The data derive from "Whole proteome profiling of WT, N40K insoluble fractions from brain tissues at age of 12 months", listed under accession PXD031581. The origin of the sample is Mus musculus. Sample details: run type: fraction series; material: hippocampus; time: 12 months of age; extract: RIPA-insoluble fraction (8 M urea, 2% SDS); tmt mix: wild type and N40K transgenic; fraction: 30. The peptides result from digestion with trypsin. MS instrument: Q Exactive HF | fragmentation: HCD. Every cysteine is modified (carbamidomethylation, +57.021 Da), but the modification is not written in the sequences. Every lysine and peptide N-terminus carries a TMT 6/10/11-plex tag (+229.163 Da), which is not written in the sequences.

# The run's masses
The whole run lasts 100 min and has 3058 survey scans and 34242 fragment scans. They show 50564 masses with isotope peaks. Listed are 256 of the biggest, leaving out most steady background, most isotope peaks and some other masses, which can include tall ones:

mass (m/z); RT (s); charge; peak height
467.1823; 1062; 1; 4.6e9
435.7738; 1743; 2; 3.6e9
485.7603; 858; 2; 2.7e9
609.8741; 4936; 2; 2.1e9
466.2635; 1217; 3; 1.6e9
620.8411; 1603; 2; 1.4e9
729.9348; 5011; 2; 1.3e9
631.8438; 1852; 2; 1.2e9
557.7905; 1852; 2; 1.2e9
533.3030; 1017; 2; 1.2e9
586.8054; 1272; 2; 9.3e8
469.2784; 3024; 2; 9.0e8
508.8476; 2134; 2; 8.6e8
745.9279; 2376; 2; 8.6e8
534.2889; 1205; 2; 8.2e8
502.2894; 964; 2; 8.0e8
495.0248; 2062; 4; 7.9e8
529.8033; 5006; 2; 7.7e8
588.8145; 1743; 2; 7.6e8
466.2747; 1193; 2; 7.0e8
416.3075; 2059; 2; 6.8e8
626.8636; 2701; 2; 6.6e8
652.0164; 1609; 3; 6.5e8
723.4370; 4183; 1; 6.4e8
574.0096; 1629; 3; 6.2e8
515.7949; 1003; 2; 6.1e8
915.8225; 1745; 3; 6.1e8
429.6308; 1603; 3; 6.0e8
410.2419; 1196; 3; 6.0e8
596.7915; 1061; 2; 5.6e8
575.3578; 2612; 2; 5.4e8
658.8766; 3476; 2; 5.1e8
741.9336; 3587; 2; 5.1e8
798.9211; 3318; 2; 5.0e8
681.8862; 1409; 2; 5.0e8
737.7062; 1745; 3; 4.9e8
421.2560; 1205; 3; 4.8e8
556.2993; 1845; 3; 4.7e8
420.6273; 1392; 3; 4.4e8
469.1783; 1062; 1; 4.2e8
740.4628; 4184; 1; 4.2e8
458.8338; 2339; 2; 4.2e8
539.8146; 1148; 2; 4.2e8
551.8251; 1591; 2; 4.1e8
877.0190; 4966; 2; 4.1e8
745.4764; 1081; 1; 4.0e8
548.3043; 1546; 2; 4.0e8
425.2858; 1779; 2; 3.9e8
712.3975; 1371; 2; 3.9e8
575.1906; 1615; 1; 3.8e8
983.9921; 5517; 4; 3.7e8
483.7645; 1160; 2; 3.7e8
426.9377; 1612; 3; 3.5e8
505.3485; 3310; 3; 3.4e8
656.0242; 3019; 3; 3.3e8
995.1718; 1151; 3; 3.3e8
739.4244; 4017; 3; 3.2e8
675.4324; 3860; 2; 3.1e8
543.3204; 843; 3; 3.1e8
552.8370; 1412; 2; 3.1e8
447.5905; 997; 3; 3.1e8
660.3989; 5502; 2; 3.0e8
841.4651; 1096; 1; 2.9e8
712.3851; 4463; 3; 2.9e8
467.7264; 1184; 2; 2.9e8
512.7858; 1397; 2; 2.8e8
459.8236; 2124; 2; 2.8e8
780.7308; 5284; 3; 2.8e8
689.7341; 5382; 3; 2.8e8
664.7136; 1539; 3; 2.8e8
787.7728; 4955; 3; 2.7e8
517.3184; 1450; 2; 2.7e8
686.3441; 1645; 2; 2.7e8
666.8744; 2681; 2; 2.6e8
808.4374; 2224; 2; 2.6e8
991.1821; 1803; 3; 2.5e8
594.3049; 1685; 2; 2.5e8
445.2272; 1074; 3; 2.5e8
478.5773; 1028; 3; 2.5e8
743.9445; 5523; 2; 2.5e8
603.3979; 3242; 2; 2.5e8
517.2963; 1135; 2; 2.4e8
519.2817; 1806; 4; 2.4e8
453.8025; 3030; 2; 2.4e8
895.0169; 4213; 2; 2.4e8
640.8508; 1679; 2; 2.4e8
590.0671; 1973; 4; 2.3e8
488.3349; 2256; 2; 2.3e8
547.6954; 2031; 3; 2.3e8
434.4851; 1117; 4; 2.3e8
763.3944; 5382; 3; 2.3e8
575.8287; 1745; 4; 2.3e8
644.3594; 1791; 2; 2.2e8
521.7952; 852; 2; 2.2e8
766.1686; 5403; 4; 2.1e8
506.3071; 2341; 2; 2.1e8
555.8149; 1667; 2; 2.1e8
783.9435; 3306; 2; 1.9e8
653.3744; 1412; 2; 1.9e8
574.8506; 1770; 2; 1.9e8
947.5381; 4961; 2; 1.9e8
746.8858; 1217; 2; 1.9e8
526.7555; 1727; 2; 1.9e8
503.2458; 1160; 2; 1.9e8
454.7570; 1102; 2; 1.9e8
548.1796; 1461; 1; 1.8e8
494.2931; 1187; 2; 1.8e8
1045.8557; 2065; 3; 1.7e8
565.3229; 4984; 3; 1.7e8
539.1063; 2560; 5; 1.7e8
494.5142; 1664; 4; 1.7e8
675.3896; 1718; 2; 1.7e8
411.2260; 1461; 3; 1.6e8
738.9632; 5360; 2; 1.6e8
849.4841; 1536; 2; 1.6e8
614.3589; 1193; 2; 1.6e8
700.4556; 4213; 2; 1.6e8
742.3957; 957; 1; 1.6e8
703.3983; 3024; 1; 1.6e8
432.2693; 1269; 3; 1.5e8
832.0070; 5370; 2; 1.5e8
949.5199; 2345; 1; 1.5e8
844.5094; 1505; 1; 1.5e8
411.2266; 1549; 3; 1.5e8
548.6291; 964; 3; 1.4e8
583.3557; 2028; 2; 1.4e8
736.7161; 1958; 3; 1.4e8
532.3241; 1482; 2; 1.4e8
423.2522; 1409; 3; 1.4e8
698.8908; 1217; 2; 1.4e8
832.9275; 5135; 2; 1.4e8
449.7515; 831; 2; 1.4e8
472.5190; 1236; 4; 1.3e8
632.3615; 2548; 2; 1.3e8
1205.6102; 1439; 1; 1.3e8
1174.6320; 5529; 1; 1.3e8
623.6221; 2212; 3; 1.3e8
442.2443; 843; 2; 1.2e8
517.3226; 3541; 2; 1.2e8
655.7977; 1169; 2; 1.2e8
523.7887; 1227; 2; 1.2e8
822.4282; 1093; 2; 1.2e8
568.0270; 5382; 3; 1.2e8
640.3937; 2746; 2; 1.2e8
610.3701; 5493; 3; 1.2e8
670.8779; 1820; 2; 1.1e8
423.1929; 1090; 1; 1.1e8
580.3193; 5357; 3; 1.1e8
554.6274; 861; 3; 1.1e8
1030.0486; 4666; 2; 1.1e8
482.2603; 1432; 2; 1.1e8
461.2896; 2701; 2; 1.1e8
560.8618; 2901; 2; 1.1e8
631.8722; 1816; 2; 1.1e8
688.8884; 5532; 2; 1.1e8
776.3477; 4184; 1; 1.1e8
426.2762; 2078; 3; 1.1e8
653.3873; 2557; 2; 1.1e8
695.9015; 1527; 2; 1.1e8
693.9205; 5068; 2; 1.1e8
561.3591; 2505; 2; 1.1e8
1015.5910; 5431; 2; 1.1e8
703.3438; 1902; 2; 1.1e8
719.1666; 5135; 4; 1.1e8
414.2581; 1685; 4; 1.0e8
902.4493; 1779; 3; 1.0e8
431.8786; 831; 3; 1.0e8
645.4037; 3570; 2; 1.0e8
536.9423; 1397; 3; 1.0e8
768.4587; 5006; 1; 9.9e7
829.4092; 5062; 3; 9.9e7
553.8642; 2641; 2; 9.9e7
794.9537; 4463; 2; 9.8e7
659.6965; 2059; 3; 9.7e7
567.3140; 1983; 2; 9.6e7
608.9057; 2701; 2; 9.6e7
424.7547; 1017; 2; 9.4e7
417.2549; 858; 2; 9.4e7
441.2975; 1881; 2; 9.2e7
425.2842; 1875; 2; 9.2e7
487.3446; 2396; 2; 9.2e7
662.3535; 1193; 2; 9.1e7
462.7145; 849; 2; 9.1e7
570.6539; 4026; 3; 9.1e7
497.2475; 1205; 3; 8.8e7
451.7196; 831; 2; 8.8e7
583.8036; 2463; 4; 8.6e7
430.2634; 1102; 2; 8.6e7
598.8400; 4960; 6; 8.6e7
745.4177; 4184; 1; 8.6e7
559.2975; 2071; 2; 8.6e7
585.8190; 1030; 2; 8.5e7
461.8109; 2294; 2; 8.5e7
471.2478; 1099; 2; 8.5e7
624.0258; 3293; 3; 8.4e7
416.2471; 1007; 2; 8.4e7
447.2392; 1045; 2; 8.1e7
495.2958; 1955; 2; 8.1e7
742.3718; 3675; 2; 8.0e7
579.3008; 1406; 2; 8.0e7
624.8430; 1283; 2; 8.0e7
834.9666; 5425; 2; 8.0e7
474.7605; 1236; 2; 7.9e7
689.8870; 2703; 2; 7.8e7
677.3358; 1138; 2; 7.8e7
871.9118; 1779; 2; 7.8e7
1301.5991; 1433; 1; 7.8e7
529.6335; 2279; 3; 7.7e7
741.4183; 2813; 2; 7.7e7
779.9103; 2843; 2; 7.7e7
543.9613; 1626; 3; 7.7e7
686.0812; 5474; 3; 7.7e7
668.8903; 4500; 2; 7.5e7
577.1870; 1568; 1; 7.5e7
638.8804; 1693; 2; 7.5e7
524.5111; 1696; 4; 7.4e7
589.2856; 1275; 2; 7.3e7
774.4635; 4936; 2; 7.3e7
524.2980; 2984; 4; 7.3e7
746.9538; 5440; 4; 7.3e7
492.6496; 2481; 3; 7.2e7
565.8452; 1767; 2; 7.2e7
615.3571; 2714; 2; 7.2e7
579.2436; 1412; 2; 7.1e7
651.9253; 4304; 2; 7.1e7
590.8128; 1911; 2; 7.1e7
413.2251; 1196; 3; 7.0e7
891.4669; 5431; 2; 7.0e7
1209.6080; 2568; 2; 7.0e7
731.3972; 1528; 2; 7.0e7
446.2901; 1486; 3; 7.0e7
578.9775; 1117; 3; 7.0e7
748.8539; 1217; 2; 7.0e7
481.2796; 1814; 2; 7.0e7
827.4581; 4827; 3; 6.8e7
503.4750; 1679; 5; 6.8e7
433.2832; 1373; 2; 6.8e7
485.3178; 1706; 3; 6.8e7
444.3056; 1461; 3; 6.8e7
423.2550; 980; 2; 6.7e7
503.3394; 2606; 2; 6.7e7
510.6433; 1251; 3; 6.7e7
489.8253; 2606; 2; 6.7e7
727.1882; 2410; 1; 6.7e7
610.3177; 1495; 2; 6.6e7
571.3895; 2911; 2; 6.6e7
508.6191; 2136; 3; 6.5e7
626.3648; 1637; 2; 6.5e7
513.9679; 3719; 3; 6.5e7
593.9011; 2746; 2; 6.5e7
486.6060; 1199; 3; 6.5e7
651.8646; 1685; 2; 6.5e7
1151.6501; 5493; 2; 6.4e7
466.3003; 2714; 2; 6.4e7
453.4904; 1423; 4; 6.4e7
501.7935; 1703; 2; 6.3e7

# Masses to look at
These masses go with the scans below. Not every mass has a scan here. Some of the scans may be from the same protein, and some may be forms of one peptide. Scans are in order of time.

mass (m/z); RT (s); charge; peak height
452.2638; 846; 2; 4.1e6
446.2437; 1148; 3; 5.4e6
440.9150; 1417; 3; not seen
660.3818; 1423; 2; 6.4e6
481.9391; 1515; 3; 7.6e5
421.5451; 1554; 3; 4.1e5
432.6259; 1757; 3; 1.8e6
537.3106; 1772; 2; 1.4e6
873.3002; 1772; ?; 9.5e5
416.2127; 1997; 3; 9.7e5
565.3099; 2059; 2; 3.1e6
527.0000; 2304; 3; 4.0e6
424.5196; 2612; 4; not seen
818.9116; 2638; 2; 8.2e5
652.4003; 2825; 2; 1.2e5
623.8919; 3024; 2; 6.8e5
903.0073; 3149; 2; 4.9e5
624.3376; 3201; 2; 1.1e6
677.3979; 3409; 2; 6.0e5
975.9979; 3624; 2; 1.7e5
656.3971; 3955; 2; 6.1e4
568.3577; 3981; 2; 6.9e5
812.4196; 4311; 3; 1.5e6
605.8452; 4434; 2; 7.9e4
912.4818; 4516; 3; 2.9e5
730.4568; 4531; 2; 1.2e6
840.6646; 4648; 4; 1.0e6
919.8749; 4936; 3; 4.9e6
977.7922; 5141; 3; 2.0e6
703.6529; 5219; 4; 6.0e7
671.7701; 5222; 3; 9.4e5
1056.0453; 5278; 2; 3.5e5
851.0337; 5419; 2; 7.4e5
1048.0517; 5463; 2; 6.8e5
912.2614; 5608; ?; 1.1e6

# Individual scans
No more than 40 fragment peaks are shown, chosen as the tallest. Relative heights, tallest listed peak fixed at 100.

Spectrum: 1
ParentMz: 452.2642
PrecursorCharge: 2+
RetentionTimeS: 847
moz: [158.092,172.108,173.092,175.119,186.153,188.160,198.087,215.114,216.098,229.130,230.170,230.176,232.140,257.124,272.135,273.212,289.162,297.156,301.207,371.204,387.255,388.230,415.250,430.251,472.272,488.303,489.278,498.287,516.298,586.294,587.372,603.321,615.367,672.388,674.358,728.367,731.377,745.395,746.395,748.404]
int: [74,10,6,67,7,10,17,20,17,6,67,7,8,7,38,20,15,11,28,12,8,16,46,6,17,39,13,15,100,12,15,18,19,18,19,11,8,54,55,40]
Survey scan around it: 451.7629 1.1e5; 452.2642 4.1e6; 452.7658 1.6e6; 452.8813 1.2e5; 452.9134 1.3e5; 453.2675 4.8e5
Possible sequences:
1) ANTVGGR (confidence 99%)
Protein: Rap guanine nucleotide exchange factor 2 (Rapgef2, Q8CHG7)
Fragment matches: y1+ +R at 175.119, y2+ +G at 232.140, y3+ +G at 289.162, y4+ +V at 388.230, y5+ +T at 489.278, y6+ +N at 603.321, b1+ +A at 301.207, b2+ +N at 415.250, b3+ +T at 516.298, b4+ +V at 615.367, b5+ +G at 672.388, y1-NH3+ at 158.092, y2-NH3+ at 215.114, y3-NH3+ at 272.135, y4-NH3+ at 371.204, y6-NH3+ at 586.294, b3-H2O+ at 498.287, a1+ at 273.212, a2+ at 387.255, a3+ at 488.303, a4+ at 587.372, internal NT-H2O at 198.087, internal NT at 216.098, cleaved tag at 230.170

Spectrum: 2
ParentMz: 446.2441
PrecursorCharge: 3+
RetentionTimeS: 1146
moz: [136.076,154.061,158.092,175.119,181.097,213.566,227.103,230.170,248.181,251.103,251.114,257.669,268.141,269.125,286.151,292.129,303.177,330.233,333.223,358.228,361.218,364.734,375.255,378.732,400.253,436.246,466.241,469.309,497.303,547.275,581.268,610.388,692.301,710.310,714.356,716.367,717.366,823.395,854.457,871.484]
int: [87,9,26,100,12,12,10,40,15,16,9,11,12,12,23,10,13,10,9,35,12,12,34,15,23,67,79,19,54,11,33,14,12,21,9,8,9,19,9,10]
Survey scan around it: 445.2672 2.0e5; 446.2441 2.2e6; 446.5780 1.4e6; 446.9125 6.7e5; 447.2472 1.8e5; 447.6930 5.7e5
Possible sequences:
1) QRLEDYQR (confidence 99%)
Protein: Rho guanine nucleotide exchange factor 12 (Arhgef12, Q8R4H2)
Fragment matches: y1+ +R at 175.119, y2+ +Q at 303.177, y3+ +Y at 466.241, y4+ +D at 581.268, y5+ +E at 710.310, y6+ +L at 823.395, b1+ +Q at 358.228, b2++ +R at 257.669, b4++ +LE at 378.732, b5+ +D at 871.484, b5++ at 436.246, y1-NH3+ at 158.092, y2-NH3+ at 286.151, y5-H2O+ at 692.301, b2-NH3+ at 497.303, b3-NH3+ at 610.388, b5-NH3+ at 854.457, a1+ at 330.233, internal YQ at 292.129, imm(Y) at 136.076, cleaved tag at 230.170

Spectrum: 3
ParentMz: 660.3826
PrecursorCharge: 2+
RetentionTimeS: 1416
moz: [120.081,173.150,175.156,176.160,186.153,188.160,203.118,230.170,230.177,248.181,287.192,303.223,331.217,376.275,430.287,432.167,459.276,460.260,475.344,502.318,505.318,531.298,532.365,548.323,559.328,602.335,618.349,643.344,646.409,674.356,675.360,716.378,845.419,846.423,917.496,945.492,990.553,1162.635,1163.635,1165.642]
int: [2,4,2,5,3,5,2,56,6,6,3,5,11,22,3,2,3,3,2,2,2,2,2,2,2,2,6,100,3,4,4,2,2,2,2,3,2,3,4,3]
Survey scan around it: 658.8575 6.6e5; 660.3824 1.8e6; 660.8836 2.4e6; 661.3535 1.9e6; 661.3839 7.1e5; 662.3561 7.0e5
Possible sequences:
1) TVEDNGVK (confidence 99%)
Protein: Friend virus susceptibility protein 1 (Fv1, P70213)
Fragment matches: y1+ +K at 376.275, y2+ +V at 475.344, y3+ +G at 532.365, y4+ +N at 646.409, b1+ +T at 331.217, b2+ +V at 430.287, b3+ +E at 559.328, b4+ +D at 674.356, b6+ +NG at 845.419, a1+ at 303.223, cleaved tag at 230.170, b6+ isotope at 846.423

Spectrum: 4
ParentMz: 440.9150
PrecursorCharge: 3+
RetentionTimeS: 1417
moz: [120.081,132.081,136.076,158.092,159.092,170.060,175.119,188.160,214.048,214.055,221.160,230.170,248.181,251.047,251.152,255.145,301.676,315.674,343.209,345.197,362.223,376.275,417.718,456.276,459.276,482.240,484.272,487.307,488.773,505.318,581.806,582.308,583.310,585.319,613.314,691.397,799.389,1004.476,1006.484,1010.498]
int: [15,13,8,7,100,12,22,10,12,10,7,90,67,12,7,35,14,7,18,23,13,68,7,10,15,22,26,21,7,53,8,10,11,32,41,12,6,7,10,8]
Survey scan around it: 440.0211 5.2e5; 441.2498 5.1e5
Possible sequences:
1) DREGEEK (confidence 90%)
Protein: Rho guanine nucleotide exchange factor 12 (Arhgef12, Q8R4H2)
Fragment matches: y1+ +K at 376.275, y2+ +E at 505.318, b1+ +D at 345.197, b2++ +R at 251.152, b3++ +E at 315.674, y2-H2O+ at 487.307, b2-NH3+ at 484.272, b3-NH3+ at 613.314, cleaved tag at 230.170

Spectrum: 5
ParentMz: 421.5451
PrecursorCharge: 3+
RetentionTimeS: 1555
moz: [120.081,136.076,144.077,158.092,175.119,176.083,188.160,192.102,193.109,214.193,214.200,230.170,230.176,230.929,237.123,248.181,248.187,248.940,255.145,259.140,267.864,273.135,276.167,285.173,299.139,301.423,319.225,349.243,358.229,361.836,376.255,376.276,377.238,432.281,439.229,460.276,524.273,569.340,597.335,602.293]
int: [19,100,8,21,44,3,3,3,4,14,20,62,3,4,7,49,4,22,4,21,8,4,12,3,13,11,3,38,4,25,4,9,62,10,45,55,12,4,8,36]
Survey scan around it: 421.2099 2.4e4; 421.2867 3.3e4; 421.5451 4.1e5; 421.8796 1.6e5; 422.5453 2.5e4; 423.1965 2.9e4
Possible sequences:
1) FM[+15.9949]HYYTR (confidence 99%)
Protein: Ankyrin repeat and IBR domain-containing protein 1 (Ankib1, Q6ZPS6)
Fragment matches: y1+ +R at 175.119, y2+ +T at 276.167, y3+ +Y at 439.229, y4+ +Y at 602.293, b1+ +F at 377.238, b2+ +M[+15.9949] at 524.273, y1-NH3+ at 158.092, y2-NH3+ at 259.140, b2-CH4SO+ at 460.276, b3-CH4SO+ at 597.335, a1+ at 349.243, imm(F) at 120.081, imm(Y) at 136.076, cleaved tag at 230.170

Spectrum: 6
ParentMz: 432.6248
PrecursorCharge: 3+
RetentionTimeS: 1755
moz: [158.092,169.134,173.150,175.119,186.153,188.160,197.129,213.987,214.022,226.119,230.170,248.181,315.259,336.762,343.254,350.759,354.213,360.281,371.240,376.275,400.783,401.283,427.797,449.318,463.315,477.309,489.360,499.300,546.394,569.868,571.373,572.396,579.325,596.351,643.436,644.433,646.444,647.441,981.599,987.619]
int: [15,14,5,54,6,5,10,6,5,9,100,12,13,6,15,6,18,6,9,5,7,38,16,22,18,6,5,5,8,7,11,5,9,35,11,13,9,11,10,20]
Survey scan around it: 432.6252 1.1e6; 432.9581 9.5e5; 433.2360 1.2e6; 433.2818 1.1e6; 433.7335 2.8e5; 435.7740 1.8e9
Possible sequences:
1) LKPGAPVR (confidence 99%)
Protein: Filamin-C (Flnc, Q8VHX6)
Fragment matches: y1+ +R at 175.119, y3+ +PV at 371.240, y5+ +GA at 499.300, y6+ +P at 596.351, y7++ +K at 477.309, b1+ +L at 343.254, b2++ +K at 350.759, b4++ +PG at 427.797, b5++ +A at 463.315, y1-NH3+ at 158.092, y3-NH3+ at 354.213, y6-NH3+ at 579.325, a1+ at 315.259, internal PGA at 226.119, cleaved tag at 230.170

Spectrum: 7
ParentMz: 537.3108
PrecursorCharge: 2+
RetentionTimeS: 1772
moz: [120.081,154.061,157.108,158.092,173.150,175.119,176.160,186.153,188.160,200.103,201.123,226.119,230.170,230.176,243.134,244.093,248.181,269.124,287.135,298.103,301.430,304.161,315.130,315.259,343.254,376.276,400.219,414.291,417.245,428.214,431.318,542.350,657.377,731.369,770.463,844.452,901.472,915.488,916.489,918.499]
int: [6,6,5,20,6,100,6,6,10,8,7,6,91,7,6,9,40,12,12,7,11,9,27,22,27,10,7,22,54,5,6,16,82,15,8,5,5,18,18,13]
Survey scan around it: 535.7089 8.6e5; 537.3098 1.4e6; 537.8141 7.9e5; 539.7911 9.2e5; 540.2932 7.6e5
Possible sequences:
1) IAQDIER (confidence 99%)
Protein: Cytosolic carboxypeptidase 1 (Agtpbp1, Q641K1)
Fragment matches: y1+ +R at 175.119, y2+ +E at 304.161, y3+ +I at 417.245, y6+ +AQD at 731.369, b1+ +I at 343.254, b2+ +A at 414.291, b3+ +Q at 542.350, b4+ +D at 657.377, b5+ +I at 770.463, y1-H2O+ at 157.108, y1-NH3+ at 158.092, y2-NH3+ at 287.135, y3-NH3+ at 400.219, a1+ at 315.259, internal AQ at 200.103, internal IE at 243.134, internal QD at 244.093, internal AQD at 315.130, internal AQDI at 428.214, cleaved tag at 230.170

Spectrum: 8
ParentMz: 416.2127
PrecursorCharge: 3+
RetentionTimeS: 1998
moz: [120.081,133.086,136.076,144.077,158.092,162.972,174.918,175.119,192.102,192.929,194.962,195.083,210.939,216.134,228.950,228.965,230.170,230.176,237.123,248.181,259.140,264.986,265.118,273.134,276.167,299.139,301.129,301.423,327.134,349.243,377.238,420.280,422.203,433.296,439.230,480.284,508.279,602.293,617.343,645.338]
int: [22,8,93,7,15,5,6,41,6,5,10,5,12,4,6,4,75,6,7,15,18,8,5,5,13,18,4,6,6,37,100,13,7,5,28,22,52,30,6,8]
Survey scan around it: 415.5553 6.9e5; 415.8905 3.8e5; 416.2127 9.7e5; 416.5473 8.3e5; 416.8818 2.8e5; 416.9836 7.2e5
Compared with scan 5, this peptide measures about 16.00 Da lighter. Shared peaks include scan 5's b1+, y1+, y2+, y3+ and y4+. Shifted by that mass: scan 5's b2+ to 508.279.
Possible sequences:
1) FMHYYTR (confidence 99%)
Protein: Ankyrin repeat and IBR domain-containing protein 1 (Ankib1, Q6ZPS6)
Fragment matches: y1+ +R at 175.119, y2+ +T at 276.167, y3+ +Y at 439.230, y4+ +Y at 602.293, b1+ +F at 377.238, b2+ +M at 508.279, b3+ +H at 645.338, y1-NH3+ at 158.092, y2-NH3+ at 259.140, y3-NH3+ at 422.203, a1+ at 349.243, a2+ at 480.284, a3+ at 617.343, internal YT-CO at 237.123, internal YT at 265.118, internal HY-CO at 273.134, internal YY-CO at 299.139, internal HY at 301.129, internal YY at 327.134, imm(F) at 120.081, imm(Y) at 136.076, cleaved tag at 230.170

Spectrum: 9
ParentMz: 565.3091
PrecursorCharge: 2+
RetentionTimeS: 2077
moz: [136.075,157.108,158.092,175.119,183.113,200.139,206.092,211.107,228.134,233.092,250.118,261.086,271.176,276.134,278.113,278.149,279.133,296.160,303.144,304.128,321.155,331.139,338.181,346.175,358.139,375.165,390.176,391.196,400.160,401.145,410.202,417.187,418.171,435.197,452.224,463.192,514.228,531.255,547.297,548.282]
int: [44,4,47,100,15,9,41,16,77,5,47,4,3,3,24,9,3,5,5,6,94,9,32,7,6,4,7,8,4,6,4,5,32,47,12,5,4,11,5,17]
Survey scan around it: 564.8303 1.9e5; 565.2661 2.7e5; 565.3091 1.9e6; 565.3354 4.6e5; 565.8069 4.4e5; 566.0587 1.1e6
Possible sequences: unassigned

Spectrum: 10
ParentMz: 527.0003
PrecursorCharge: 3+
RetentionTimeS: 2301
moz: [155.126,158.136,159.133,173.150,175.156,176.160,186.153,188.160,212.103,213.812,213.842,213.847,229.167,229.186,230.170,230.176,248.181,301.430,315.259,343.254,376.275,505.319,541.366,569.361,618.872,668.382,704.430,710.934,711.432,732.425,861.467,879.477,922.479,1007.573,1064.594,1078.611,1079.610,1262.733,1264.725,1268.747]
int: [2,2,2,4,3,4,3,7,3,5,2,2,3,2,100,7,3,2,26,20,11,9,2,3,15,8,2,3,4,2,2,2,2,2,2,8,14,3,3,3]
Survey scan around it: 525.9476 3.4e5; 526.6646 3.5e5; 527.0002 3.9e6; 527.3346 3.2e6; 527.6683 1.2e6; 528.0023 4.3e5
Possible sequences:
1) LPNKYEK (confidence 99%)
Protein: Rap guanine nucleotide exchange factor 2 (Rapgef2, Q8CHG7)
Fragment matches: y1+ +K at 376.275, y2+ +E at 505.319, y3+ +Y at 668.382, y6++ +PNK at 618.872, b1+ +L at 343.254, a1+ at 315.259, internal PNK at 569.361, internal PNKY at 732.425, internal PNKYE at 861.467, cleaved tag at 230.170

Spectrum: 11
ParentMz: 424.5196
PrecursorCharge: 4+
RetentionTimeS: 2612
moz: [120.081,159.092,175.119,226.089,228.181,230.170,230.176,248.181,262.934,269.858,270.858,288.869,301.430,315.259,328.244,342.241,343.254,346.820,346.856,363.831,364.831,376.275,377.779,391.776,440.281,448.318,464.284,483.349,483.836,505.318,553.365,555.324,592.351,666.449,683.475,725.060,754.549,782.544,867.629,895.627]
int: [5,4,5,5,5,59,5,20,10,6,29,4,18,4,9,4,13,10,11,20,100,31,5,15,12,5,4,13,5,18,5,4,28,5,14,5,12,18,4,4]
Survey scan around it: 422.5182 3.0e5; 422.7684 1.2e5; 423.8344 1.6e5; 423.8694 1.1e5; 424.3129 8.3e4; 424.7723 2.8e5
Possible sequences:
1) RALIVLAHSEK (confidence 90%)
Protein: NAD(P)H dehydrogenase [quinone] 1 (Nqo1, Q64669)
Fragment matches: y1+ +K at 376.275, y2+ +E at 505.318, y3+ +S at 592.351, b4+ at 683.475, b4++ at 342.241, b5+ +V at 782.544, b5++ at 391.776, b6+ +L at 895.627, b6++ at 448.318, b7++ +A at 483.836, b2-NH3+ at 440.281, b3-NH3+ at 553.365, b4-NH3+ at 666.449, a5+ at 754.549, a6+ at 867.629, cleaved tag at 230.170

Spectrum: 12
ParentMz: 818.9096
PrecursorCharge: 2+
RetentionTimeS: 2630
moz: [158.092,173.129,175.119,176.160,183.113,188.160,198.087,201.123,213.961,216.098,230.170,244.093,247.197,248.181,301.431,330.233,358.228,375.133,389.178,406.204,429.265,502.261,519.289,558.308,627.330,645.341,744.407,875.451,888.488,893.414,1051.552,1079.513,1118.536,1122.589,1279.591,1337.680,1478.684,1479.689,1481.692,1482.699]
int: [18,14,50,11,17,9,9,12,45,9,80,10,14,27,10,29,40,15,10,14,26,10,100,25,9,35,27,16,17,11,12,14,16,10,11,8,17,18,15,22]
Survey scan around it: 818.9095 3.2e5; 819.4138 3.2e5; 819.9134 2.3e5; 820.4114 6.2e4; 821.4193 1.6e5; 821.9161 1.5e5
Possible sequences:
1) QAESVMQDLGSSR (confidence 99%)
Protein: E3 ubiquitin-protein ligase TRIP12 (Trip12, G5E870)
Fragment matches: y1+ +R at 175.119, y4+ +GSS at 406.204, y5+ +L at 519.289, y8+ +MQD at 893.414, y10+ +SV at 1079.513, y12+ +AE at 1279.591, b1+ +Q at 358.228, b2+ +A at 429.265, b3+ +E at 558.308, b4+ +S at 645.341, b5+ +V at 744.407, b6+ +M at 875.451, b8+ +QD at 1118.536, y1-NH3+ at 158.092, y4-NH3+ at 389.178, y5-NH3+ at 502.261, b4-H2O+ at 627.330, a1+ at 330.233, internal QD-CO at 216.098, internal QD at 244.093, internal MQD at 375.133, cleaved tag at 230.170

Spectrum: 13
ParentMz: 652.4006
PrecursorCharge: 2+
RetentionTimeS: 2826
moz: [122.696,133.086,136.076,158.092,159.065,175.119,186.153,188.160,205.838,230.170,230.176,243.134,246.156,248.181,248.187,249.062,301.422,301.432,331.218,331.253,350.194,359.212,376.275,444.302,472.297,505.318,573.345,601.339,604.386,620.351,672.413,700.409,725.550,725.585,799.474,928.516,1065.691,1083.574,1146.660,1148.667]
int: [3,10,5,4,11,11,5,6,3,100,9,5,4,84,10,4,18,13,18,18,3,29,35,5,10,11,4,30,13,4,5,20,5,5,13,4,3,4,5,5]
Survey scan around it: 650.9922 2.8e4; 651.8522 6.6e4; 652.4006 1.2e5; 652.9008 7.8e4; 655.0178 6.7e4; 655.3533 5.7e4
Possible sequences:
1) ELEVVEK (confidence 99%)
Protein: Microtubule cross-linking factor 2 (Mtcl2, E1U8D0)
Fragment matches: y1+ +K at 376.275, y2+ +E at 505.318, y3+ +V at 604.386, b1+ +E at 359.212, b2+ +L at 472.297, b3+ +E at 601.339, b4+ +V at 700.409, b5+ +V at 799.474, b6+ +E at 928.516, a1+ at 331.218, a2+ at 444.302, a3+ at 573.345, a4+ at 672.413, cleaved tag at 230.170

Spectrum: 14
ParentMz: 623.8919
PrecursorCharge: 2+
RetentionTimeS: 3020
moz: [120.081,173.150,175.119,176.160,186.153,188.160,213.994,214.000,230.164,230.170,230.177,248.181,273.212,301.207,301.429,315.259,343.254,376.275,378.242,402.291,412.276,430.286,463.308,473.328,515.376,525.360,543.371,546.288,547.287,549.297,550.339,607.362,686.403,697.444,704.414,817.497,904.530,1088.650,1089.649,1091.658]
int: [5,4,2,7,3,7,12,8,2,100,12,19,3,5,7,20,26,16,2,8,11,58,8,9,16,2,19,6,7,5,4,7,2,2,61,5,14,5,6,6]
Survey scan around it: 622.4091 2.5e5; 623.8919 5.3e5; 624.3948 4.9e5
Possible sequences:
1) LSLPGSSK (confidence 99%)
Protein: E3 ubiquitin-protein ligase TRIP12 (Trip12, G5E870)
Fragment matches: y1+ +K at 376.275, y2+ +S at 463.308, y3+ +S at 550.339, y4+ +G at 607.362, y5+ +P at 704.414, y6+ +L at 817.497, y7+ +S at 904.530, b1+ +L at 343.254, b2+ +S at 430.286, b3+ +L at 543.371, b5+ +PG at 697.444, y5-H2O+ at 686.403, b2-H2O+ at 412.276, b3-H2O+ at 525.360, a1+ at 315.259, a2+ at 402.291, a3+ at 515.376, cleaved tag at 230.170

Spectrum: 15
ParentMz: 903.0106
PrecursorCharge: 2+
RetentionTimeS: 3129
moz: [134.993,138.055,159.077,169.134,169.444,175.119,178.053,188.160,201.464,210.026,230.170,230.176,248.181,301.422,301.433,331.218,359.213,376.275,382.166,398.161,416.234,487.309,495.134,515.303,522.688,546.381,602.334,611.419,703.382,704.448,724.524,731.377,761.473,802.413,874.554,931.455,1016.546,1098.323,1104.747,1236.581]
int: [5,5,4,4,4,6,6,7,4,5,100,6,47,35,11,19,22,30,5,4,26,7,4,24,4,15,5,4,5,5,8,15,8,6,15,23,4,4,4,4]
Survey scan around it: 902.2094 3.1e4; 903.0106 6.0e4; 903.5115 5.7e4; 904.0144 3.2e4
Possible sequences:
1) EGVSEAELGGTGLK (confidence 99%)
Protein: Microtubule cross-linking factor 2 (Mtcl2, E1U8D0)
Fragment matches: y1+ +K at 376.275, y3+ +GL at 546.381, y5+ +GT at 704.448, y6+ +G at 761.473, y7+ +L at 874.554, b1+ +E at 359.213, b2+ +G at 416.234, b3+ +V at 515.303, b4+ +S at 602.334, b5+ +E at 731.377, b6+ +A at 802.413, b7+ +E at 931.455, a1+ at 331.218, a3+ at 487.309, a5+ at 703.382, internal GT at 159.077, cleaved tag at 230.170

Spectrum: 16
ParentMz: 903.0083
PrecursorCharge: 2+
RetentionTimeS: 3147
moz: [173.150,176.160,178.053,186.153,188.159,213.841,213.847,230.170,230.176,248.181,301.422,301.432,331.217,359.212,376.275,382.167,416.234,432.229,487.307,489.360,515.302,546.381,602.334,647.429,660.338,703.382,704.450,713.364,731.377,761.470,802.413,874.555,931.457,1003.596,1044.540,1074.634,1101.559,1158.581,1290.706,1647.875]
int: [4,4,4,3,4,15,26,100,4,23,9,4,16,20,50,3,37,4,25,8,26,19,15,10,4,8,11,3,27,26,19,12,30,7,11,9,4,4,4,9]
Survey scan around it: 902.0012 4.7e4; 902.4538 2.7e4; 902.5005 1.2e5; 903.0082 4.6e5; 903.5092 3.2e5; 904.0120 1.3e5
Same precursor as scan 15 and at about the same time. Recurring here: that scan's b5+, b6+, b7+, y1+, y3+, y5+, y6+ and y7+.
Possible sequences:
1) EGVSEAELGGTGLK (confidence 99%)
Protein: Microtubule cross-linking factor 2 (Mtcl2, E1U8D0)
Fragment matches: y1+ +K at 376.275, y2+ +L at 489.360, y3+ +G at 546.381, y4+ +T at 647.429, y5+ +G at 704.450, y6+ +G at 761.470, y7+ +L at 874.555, y8+ +E at 1003.596, y9+ +A at 1074.634, y11+ +SE at 1290.706, b1+ +E at 359.212, b2+ +G at 416.234, b3+ +V at 515.302, b4+ +S at 602.334, b5+ +E at 731.377, b6+ +A at 802.413, b7+ +E at 931.457, b8+ +L at 1044.540, b9+ +G at 1101.559, b10+ +G at 1158.581, b5-H2O+ at 713.364, a1+ at 331.217, a3+ at 487.307, a5+ at 703.382, cleaved tag at 230.170

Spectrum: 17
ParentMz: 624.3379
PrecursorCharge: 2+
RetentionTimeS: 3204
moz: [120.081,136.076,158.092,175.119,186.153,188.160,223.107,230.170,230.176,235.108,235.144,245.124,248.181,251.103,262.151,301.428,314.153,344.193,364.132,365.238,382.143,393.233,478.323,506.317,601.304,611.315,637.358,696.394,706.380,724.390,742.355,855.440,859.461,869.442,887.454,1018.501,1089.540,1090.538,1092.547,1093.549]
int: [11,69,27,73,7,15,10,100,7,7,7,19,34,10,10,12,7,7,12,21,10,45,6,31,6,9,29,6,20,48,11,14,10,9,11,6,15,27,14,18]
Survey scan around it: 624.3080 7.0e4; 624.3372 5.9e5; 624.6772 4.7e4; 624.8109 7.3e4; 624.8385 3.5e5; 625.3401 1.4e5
Possible sequences:
1) YIMSYVSR (confidence 99%)
Protein: Unconventional myosin-Ie (Myo1e, E9Q634)
Fragment matches: y1+ +R at 175.119, y2+ +S at 262.151, y5+ +SYV at 611.315, y6+ +M at 742.355, y7+ +I at 855.440, b1+ +Y at 393.233, b2+ +I at 506.317, b3+ +M at 637.358, b4+ +S at 724.390, b5+ +Y at 887.454, y1-NH3+ at 158.092, y2-NH3+ at 245.124, y3-NH3+ at 344.193, b4-H2O+ at 706.380, b5-H2O+ at 869.442, a1+ at 365.238, a2+ at 478.323, a4+ at 696.394, a5+ at 859.461, internal SY-CO at 223.107, internal SY at 251.103, internal MSY-H2O at 364.132, internal MSY at 382.143, imm(Y) at 136.076, cleaved tag at 230.170

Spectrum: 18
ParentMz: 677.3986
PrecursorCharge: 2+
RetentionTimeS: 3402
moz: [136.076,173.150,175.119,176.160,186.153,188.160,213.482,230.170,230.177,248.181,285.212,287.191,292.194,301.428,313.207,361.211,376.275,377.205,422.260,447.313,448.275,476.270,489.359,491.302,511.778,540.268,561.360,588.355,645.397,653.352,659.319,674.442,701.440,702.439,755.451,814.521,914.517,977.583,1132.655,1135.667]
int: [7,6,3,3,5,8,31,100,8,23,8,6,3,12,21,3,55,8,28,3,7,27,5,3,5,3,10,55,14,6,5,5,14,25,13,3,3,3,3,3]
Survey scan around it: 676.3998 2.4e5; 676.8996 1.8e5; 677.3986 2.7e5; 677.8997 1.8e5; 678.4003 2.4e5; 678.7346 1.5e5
Possible sequences:
1) M[+15.9949]YLLPDK (confidence 99%)
Protein: Extended synaptotagmin-2 (Esyt2, Q3TZZ7)
Fragment matches: y1+ +K at 376.275, y2+ +D at 491.302, y3+ +P at 588.355, y4+ +L at 701.440, y5+ +L at 814.521, y6+ +Y at 977.583, b1+ +M[+15.9949] at 377.205, b2+ +Y at 540.268, b3+ +L at 653.352, b2-CH4SO+ at 476.270, b4-CH4SO+ at 702.439, b6-CH4SO+ at 914.517, p-CH4SO++ at 645.397, imm(Y) at 136.076, cleaved tag at 230.170

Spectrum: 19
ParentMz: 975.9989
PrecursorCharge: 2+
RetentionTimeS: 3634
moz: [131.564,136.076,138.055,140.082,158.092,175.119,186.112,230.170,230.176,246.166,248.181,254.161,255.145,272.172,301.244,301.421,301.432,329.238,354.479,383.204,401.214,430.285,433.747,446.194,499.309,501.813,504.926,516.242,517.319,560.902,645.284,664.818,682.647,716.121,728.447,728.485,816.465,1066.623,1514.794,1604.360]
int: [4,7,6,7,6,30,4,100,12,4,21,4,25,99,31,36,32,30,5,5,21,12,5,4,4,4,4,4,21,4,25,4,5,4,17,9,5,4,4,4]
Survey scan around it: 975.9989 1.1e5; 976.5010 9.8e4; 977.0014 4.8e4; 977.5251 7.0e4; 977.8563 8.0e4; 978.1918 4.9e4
Possible sequences:
1) VTSPTTYVLDEDEPR (confidence 99%)
Protein: Cytosolic carboxypeptidase 1 (Agtpbp1, Q641K1)
Fragment matches: y1+ +R at 175.119, y2+ +P at 272.172, y3+ +E at 401.214, y4+ +D at 516.242, y5+ +E at 645.284, b1+ +V at 329.238, b2+ +T at 430.285, b3+ +S at 517.319, b6+ +PTT at 816.465, y1-NH3+ at 158.092, y2-H2O+ at 254.161, y2-NH3+ at 255.145, y3-H2O+ at 383.204, b3-H2O+ at 499.309, a1+ at 301.244, imm(Y) at 136.076, cleaved tag at 230.170

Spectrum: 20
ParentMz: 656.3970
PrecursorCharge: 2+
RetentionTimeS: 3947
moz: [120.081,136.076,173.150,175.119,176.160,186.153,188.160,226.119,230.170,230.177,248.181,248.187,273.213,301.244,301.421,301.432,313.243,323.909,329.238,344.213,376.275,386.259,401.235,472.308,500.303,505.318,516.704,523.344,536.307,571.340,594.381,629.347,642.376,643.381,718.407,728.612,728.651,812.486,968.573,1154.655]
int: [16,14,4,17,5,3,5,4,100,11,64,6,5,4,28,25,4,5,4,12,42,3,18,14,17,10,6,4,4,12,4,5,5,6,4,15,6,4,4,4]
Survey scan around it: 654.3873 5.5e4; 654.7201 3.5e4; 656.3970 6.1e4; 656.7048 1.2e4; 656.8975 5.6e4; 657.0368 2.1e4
Possible sequences:
1) NGVAFAFK (confidence 99%)
Protein: Interleukin-1 receptor-associated kinase-like 2 (Irak2, Q8CFA1)
Fragment matches: y1+ +K at 376.275, y2+ +F at 523.344, y3+ +A at 594.381, y5+ +AF at 812.486, y7+ +GV at 968.573, b1+ +N at 344.213, b2+ +G at 401.235, b3+ +V at 500.303, b4+ +A at 571.340, b5+ +F at 718.407, a3+ at 472.308, imm(F) at 120.081, cleaved tag at 230.170

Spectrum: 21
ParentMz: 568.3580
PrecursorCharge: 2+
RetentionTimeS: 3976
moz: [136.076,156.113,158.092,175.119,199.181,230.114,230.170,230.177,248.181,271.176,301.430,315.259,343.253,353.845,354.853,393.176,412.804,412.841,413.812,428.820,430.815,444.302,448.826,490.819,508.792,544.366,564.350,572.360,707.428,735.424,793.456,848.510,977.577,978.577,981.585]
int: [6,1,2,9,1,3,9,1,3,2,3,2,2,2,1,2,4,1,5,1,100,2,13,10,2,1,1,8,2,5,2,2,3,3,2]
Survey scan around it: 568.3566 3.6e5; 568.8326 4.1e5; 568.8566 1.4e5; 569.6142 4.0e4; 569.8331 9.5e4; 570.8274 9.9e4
Possible sequences:
1) ITQYLIR (confidence 99%)
Protein: Protein MAK16 homolog (Mak16, Q8BGS0)
Fragment matches: y1+ +R at 175.119, y4+ +YLI at 564.350, y6+ +TQ at 793.456, b1+ +I at 343.253, b2+ +T at 444.302, b3+ +Q at 572.360, b4+ +Y at 735.424, b5+ +L at 848.510, y1-NH3+ at 158.092, y2-NH3+ at 271.176, a1+ at 315.259, a3+ at 544.366, a4+ at 707.428, internal TQY at 393.176, imm(Y) at 136.076, cleaved tag at 230.170

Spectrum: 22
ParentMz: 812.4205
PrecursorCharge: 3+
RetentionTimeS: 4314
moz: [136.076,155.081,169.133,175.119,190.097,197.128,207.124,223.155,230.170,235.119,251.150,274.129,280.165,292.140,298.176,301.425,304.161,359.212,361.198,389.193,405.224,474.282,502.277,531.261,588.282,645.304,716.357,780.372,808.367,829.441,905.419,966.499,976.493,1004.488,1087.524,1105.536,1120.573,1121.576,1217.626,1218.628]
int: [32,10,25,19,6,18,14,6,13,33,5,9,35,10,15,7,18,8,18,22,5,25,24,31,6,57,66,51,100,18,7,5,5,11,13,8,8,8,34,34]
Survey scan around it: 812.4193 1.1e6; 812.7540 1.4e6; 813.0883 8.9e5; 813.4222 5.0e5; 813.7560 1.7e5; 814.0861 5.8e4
Possible sequences:
1) EGDGGYPVTIPGPHLPVSEER (confidence 99%)
Protein: Rho guanine nucleotide exchange factor 12 (Arhgef12, Q8R4H2)
Fragment matches: y1+ +R at 175.119, y2+ +E at 304.161, y6+ at 716.357, y7+ +L at 829.441, y8+ +H at 966.499, y10+ +GP at 1120.573, y11+ +P at 1217.626, b1+ +E at 359.212, b3+ +GD at 531.261, b4+ +G at 588.282, b5+ +G at 645.304, b6+ +Y at 808.367, b7+ +P at 905.419, b8+ +V at 1004.488, b9+ +T at 1105.536, b10+ +I at 1218.628, b9-H2O+ at 1087.524, a6+ at 780.372, a8+ at 976.493, internal PG at 155.081, internal PV-CO at 169.133, internal PV at 197.128, internal PH-CO at 207.124, internal HL-CO at 223.155, internal PH at 235.119, internal HL at 251.150, internal PVT-H2O at 280.165, internal GPH at 292.140, internal PVT at 298.176, internal PGPH at 389.193, internal GPHL at 405.224, internal PGPHL at 502.277, imm(Y) at 136.076, cleaved tag at 230.170, y10+ isotope at 1121.576

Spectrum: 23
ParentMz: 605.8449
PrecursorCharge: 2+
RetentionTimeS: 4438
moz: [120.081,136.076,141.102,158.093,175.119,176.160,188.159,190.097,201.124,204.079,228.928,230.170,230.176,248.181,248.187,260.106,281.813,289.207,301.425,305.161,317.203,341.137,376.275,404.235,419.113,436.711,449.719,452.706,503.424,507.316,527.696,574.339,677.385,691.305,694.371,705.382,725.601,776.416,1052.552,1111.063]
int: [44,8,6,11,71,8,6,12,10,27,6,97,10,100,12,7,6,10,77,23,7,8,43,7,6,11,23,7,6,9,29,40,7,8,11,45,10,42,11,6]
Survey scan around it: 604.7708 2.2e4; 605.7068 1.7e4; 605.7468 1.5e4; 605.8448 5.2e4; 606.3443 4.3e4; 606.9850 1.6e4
Possible sequences:
1) SSLGMALFR (confidence 99%)
Protein: ATP-binding cassette sub-family C member 5 (Abcc5, Q9R1X5) (or a close relative)
Fragment matches: y1+ +R at 175.119, y6+ at 694.371, b1+ +S at 317.203, b2+ +S at 404.235, b4+ +LG at 574.339, b5+ +M at 705.382, b6+ +A at 776.416, y1-NH3+ at 158.093, y2-NH3+ at 305.161, a1+ at 289.207, a5+ at 677.385, internal GMA at 260.106, imm(F) at 120.081, cleaved tag at 230.170

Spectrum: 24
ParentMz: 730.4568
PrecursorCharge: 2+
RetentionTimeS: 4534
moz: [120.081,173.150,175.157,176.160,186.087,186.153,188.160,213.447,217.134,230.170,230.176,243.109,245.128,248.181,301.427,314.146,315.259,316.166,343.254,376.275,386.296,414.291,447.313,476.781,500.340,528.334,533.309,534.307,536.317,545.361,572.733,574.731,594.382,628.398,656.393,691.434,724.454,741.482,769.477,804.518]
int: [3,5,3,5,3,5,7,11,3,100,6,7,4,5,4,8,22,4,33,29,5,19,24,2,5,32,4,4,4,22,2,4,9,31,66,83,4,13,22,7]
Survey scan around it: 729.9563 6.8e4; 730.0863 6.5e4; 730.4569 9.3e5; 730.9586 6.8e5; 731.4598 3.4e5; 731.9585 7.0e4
Possible sequences:
1) LANQIPFAK (confidence 99%)
Protein: Armadillo repeat-containing protein 10 (Armc10, Q9D0L7)
Fragment matches: y1+ +K at 376.275, y2+ +A at 447.313, y3+ +F at 594.382, y4+ +P at 691.434, y5+ +I at 804.518, b1+ +L at 343.254, b2+ +A at 414.291, b3+ +N at 528.334, b4+ +Q at 656.393, b5+ +I at 769.477, a1+ at 315.259, a2+ at 386.296, a3+ at 500.340, a4+ at 628.398, a5+ at 741.482, internal AN at 186.087, internal PF-CO at 217.134, internal NQ at 243.109, internal PF at 245.128, internal ANQ at 314.146, internal PFA at 316.166, imm(F) at 120.081, cleaved tag at 230.170

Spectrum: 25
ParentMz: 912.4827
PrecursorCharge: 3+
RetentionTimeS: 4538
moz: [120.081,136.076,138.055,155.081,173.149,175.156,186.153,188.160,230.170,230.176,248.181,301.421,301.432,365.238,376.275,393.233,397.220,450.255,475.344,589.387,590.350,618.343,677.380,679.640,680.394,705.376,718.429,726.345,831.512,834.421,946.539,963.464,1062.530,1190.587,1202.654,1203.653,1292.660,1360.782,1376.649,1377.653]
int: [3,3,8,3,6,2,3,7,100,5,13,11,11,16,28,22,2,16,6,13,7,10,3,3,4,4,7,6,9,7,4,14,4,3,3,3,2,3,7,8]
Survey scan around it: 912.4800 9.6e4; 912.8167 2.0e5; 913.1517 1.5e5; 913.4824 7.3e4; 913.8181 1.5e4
Possible sequences:
1) YGPASEEVQADSGIRDLENVK (confidence 99%)
Protein: Rho guanine nucleotide exchange factor 12 (Arhgef12, Q8R4H2)
Fragment matches: y1+ +K at 376.275, y2+ +V at 475.344, y3+ +N at 589.387, y4+ +E at 718.429, y5+ +L at 831.512, y6+ +D at 946.539, y10++ at 680.394, b1+ +Y at 393.233, b2+ +G at 450.255, b4+ +PA at 618.343, b5+ +S at 705.376, b6+ +E at 834.421, b7+ +E at 963.464, b8+ +V at 1062.530, b9+ +Q at 1190.587, b11+ +AD at 1376.649, a1+ at 365.238, a4+ at 590.350, a5+ at 677.380, internal GP at 155.081, imm(Y) at 136.076, cleaved tag at 230.170, b11+ isotope at 1377.653

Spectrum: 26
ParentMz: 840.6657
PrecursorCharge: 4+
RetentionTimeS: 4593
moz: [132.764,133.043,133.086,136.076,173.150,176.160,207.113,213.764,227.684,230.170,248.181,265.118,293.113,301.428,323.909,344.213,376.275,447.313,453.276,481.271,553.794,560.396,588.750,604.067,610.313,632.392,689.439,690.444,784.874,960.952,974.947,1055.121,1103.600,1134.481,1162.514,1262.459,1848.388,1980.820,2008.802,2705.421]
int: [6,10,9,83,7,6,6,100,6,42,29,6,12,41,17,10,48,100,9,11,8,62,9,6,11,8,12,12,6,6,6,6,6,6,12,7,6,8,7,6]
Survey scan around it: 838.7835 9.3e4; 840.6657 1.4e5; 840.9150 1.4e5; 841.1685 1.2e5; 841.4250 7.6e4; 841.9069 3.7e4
Possible sequences:
1) NHEQLEGNERYEGYCVDLAYEIAK as its M+1 isotope (confidence 50%)
2) NHEQLEGN[+0.9840]ERYEGYCVDLAYEIAK (confidence 30%)
3) NHEQ[+0.9840]LEGNERYEGYCVDLAYEIAK (confidence 10%)
Protein: Glutamate receptor 3 (Gria3, Q9Z2W9)
Fragment matches for the first candidate: y1+ +K at 376.275, y2+ +A at 447.313, y3+ +I at 560.396, y4+ +E at 689.439, b1+ +N at 344.213, b2+ +H at 481.271, b3+ +E at 610.313, b14++ at 974.947, a2+ at 453.276, internal YE-CO at 265.118, internal YE at 293.113, imm(C(cam)) at 133.043, imm(Y) at 136.076, cleaved tag at 230.170, y4+ isotope at 690.444

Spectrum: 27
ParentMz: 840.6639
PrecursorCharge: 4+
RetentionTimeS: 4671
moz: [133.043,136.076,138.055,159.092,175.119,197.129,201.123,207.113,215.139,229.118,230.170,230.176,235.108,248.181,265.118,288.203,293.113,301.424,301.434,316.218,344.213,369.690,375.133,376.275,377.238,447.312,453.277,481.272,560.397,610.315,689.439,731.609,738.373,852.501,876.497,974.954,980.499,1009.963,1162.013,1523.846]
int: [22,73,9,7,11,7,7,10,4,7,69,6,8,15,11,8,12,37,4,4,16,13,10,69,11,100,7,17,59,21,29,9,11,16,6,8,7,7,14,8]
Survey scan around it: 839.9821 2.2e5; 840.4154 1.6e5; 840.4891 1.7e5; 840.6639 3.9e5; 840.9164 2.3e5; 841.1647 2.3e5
Possible sequences:
1) NHEQLEGNERYEGYCVDLAYEIAK as its M+1 isotope (confidence 98%)
Protein: Glutamate receptor 3 (Gria3, Q9Z2W9)
Fragment matches: y1+ +K at 376.275, y2+ +A at 447.312, y3+ +I at 560.397, y4+ +E at 689.439, y5+ +Y at 852.501, b1+ +N at 344.213, b2+ +H at 481.272, b3+ +E at 610.315, b4+ +Q at 738.373, b4++ at 369.690, b6+ +LE at 980.499, b14++ at 974.954, b17++ +CVD at 1162.013, a1+ at 316.218, a2+ at 453.277, internal DL-CO at 201.123, internal AY-CO at 207.113, internal DL at 229.118, internal AY at 235.108, internal YE-CO at 265.118, internal YE at 293.113, internal CVD at 375.133, imm(C(cam)) at 133.043, imm(Y) at 136.076, cleaved tag at 230.170

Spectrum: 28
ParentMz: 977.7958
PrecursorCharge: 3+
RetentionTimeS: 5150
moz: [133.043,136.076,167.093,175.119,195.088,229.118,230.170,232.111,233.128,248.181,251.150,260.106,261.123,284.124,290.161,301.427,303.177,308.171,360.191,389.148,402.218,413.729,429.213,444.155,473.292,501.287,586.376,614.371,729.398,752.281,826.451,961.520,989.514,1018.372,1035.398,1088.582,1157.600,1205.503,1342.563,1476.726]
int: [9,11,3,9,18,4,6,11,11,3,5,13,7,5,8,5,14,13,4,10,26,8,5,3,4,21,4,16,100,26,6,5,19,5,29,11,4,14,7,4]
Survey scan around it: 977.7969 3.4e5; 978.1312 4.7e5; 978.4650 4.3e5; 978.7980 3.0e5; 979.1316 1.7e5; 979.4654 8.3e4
Possible sequences:
1) GDVIDPYVCVEIHGIPADCCEQR (confidence 99%)
Protein: Inactive phospholipase C-like protein 1 (Plcl1, Q3USB7)
Fragment matches: y1+ +R at 175.119, y2+ +Q at 303.177, y5+ +CCE at 752.281, y8+ +PAD at 1035.398, y10+ +GI at 1205.503, y11+ +H at 1342.563, b2+ +GD at 402.218, b3+ +V at 501.287, b4+ +I at 614.371, b5+ +D at 729.398, b6+ +P at 826.451, b7+ +Y at 989.514, b8+ +V at 1088.582, b11+ +CVE at 1476.726, y8-NH3+ at 1018.372, a3+ at 473.292, a4+ at 586.376, a7+ at 961.520, internal HG-CO at 167.093, internal HG at 195.088, internal ID at 229.118, internal VC-CO at 232.111, internal PY-CO at 233.128, internal IH at 251.150, internal VC at 260.106, internal PY at 261.123, internal PAD at 284.124, internal IHG at 308.171, internal PYV at 360.191, internal CVE at 389.148, internal PADC at 444.155, imm(C(cam)) at 133.043, imm(Y) at 136.076, cleaved tag at 230.170

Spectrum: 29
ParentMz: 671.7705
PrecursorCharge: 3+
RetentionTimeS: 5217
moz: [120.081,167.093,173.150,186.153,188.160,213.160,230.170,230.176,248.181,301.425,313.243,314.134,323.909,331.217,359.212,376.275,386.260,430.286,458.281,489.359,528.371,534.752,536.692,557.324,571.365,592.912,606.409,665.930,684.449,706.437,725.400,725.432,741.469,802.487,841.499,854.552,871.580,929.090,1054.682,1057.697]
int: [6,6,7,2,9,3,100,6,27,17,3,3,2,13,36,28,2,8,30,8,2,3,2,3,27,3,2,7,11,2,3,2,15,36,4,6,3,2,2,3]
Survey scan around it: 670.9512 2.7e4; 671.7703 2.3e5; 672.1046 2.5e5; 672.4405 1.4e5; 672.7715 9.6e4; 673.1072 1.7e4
Possible sequences:
1) EVLLGLKPSEIK (confidence 99%)
Protein: Rho guanine nucleotide exchange factor 12 (Arhgef12, Q8R4H2)
Fragment matches: y1+ +K at 376.275, y2+ +I at 489.359, y5+ +PSE at 802.487, b1+ +E at 359.212, b2+ +V at 458.281, b3+ +L at 571.365, b4+ +L at 684.449, b5+ +G at 741.469, b6+ +L at 854.552, b7++ +K at 606.409, a1+ at 331.217, a2+ at 430.286, internal VL at 213.160, internal PSE at 314.134, internal GLK at 528.371, cleaved tag at 230.170

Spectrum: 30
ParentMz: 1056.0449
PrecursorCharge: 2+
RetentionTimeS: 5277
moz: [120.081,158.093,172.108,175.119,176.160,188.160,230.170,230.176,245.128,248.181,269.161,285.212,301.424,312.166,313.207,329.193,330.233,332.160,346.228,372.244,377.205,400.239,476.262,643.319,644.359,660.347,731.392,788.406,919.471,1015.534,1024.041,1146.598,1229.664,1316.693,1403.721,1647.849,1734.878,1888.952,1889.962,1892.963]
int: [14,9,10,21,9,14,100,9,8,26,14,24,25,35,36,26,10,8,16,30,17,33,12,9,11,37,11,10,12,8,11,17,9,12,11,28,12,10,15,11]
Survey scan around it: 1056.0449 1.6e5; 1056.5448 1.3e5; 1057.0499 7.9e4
Possible sequences:
1) M[+15.9949]SPFSSTLNLQPSFPGR (confidence 99%)
Protein: E3 ubiquitin-protein ligase TRIM9 (Trim9, Q8C7M3)
Fragment matches: y1+ +R at 175.119, y3+ +PG at 329.193, y4+ +F at 476.262, y6+ +PS at 660.347, y7+ +Q at 788.406, y9+ +NL at 1015.534, y11+ +TL at 1229.664, y12+ +S at 1316.693, y13+ +S at 1403.721, y15+ +PF at 1647.849, y16+ +S at 1734.878, b1+ +M[+15.9949] at 377.205, y1-NH3+ at 158.093, y3-NH3+ at 312.166, y6-NH3+ at 643.319, b2-CH4SO+ at 400.239, b4-CH4SO+ at 644.359, b5-CH4SO+ at 731.392, b7-CH4SO+ at 919.471, b9-CH4SO+ at 1146.598, p-CH4SO++ at 1024.041, internal SPF at 332.160, imm(F) at 120.081, cleaved tag at 230.170

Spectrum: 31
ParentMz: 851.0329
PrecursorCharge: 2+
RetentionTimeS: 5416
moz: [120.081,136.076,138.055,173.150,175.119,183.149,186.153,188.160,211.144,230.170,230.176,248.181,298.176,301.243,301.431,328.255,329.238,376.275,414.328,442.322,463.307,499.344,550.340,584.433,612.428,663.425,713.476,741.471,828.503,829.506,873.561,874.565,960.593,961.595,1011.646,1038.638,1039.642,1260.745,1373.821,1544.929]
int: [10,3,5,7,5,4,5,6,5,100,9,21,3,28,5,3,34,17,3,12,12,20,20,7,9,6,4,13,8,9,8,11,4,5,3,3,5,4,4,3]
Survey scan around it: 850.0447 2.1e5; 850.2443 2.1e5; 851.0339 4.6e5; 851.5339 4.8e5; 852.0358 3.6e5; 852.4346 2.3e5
Possible sequences:
1) VLGLESPLISSK (confidence 99%)
Protein: Rho guanine nucleotide exchange factor 12 (Arhgef12, Q8R4H2)
Fragment matches: y1+ +K at 376.275, y2+ +S at 463.307, y3+ +S at 550.340, y4+ +I at 663.425, y6+ +PL at 873.561, y7+ +S at 960.593, b1+ +V at 329.238, b2+ +L at 442.322, b3+ +G at 499.344, b4+ +L at 612.428, b5+ +E at 741.471, b6+ +S at 828.503, b8+ +PL at 1038.638, a1+ at 301.243, a2+ at 414.328, a4+ at 584.433, a5+ at 713.476, internal PL-CO at 183.149, internal PL at 211.144, internal SPL at 298.176, cleaved tag at 230.170

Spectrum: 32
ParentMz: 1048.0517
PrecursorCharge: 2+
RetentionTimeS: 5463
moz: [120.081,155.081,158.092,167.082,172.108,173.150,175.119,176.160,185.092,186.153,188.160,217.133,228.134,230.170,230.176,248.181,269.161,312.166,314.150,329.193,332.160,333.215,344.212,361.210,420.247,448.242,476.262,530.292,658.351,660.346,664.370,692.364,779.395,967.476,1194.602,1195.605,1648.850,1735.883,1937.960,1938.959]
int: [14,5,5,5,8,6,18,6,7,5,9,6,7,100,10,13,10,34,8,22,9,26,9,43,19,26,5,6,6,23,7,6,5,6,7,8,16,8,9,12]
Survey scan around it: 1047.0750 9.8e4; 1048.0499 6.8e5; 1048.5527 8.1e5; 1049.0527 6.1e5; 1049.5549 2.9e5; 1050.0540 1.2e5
Relative to scan 30, this peptide measures about 15.99 Da lighter. The peaks in common include that scan's y1+, y3+, y4+ and y6+. Shifted by that mass: that scan's b1+ to 361.210.
Possible sequences:
1) MSPFSSTLNLQPSFPGR (confidence 99%)
Protein: E3 ubiquitin-protein ligase TRIM9 (Trim9, Q8C7M3)
Fragment matches: y1+ +R at 175.119, y3+ +PG at 329.193, y4+ +F at 476.262, y6+ +PS at 660.346, b1+ +M at 361.210, b2+ +S at 448.242, b4+ +PF at 692.364, b5+ +S at 779.395, b7+ +ST at 967.476, b9+ +LN at 1194.602, y1-NH3+ at 158.092, y3-NH3+ at 312.166, a1+ at 333.215, a2+ at 420.247, a4+ at 664.370, internal PG at 155.081, internal SP-H2O at 167.082, internal SP at 185.092, internal LN at 228.134, internal SPF-H2O at 314.150, internal SPF at 332.160, imm(F) at 120.081, cleaved tag at 230.170, b9+ isotope at 1195.605

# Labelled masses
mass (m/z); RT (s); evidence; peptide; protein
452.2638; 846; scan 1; ANTVGGR; Rapgef2
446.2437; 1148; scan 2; QRLEDYQR; Arhgef12
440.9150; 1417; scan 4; DREGEEK; Arhgef12
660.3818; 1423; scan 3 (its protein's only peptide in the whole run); TVEDNGVK; Fv1 (rests on one peptide)
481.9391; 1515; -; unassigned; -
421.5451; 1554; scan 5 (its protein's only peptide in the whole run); FM[+15.9949]HYYTR; Ankib1 (rests on one peptide)
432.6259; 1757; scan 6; LKPGAPVR; Flnc
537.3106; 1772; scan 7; IAQDIER; Agtpbp1
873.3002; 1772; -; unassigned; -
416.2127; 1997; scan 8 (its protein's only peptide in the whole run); FMHYYTR; Ankib1 (rests on one peptide)
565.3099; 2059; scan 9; unassigned; -
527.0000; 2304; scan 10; LPNKYEK; Rapgef2
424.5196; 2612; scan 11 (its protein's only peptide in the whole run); RALIVLAHSEK; Nqo1 (rests on one peptide)
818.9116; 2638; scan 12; QAESVMQDLGSSR; Trip12
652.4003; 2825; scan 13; ELEVVEK; Mtcl2
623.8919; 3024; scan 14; LSLPGSSK; Trip12
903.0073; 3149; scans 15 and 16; EGVSEAELGGTGLK; Mtcl2
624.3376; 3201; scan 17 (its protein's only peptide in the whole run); YIMSYVSR; Myo1e (rests on one peptide)
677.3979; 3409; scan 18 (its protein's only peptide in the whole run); M[+15.9949]YLLPDK; Esyt2 (rests on one peptide)
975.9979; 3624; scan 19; VTSPTTYVLDEDEPR; Agtpbp1
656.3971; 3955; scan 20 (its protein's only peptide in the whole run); NGVAFAFK; Irak2 (rests on one peptide)
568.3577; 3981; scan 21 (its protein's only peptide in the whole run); ITQYLIR; Mak16 (rests on one peptide)
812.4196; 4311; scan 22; EGDGGYPVTIPGPHLPVSEER; Arhgef12
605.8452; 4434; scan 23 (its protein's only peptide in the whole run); SSLGMALFR; Abcc5 (or a close relative) (rests on one peptide)
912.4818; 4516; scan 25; YGPASEEVQADSGIRDLENVK; Arhgef12
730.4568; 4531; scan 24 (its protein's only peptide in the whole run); LANQIPFAK; Armc10 (rests on one peptide)
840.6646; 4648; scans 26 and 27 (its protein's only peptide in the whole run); NHEQLEGNERYEGYCVDLAYEIAK as its M+1 isotope; Gria3 (rests on one peptide)
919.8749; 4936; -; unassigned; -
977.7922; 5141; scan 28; GDVIDPYVCVEIHGIPADCCEQR; Plcl1
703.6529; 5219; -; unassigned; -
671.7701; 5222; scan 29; EVLLGLKPSEIK; Arhgef12
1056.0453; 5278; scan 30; M[+15.9949]SPFSSTLNLQPSFPGR; Trim9
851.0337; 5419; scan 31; VLGLESPLISSK; Arhgef12
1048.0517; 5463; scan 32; MSPFSSTLNLQPSFPGR; Trim9
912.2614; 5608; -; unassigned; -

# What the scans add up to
- Scans 1 and 10: 2 peptides of Rap guanine nucleotide exchange factor 2 (Rapgef2, Q8CHG7). These scans cover residues 524-530 and 829-835 of its 1496 residues.
- Scans 2, 4, 22, 25, 29 and 31: 6 peptides of Rho guanine nucleotide exchange factor 12 (Arhgef12, Q8R4H2). These scans cover residues 585-591, 776-787, 985-992, 1180-1191, 1227-1247 and 1284-1304 of its 1543 residues.
- Scans 7 and 19: 2 peptides of Cytosolic carboxypeptidase 1 (Agtpbp1, Q641K1). These scans cover residues 667-673 and 1158-1172 of its 1218 residues.
- Scans 12 and 14: 2 peptides of E3 ubiquitin-protein ligase TRIP12 (Trip12, G5E870). These scans cover residues 277-284 and 1634-1646 of its 2025 residues.
- Scans 13, 15 and 16: 2 peptides of Microtubule cross-linking factor 2 (Mtcl2, E1U8D0). These scans cover residues 314-320 and 1143-1156 of its 1654 residues.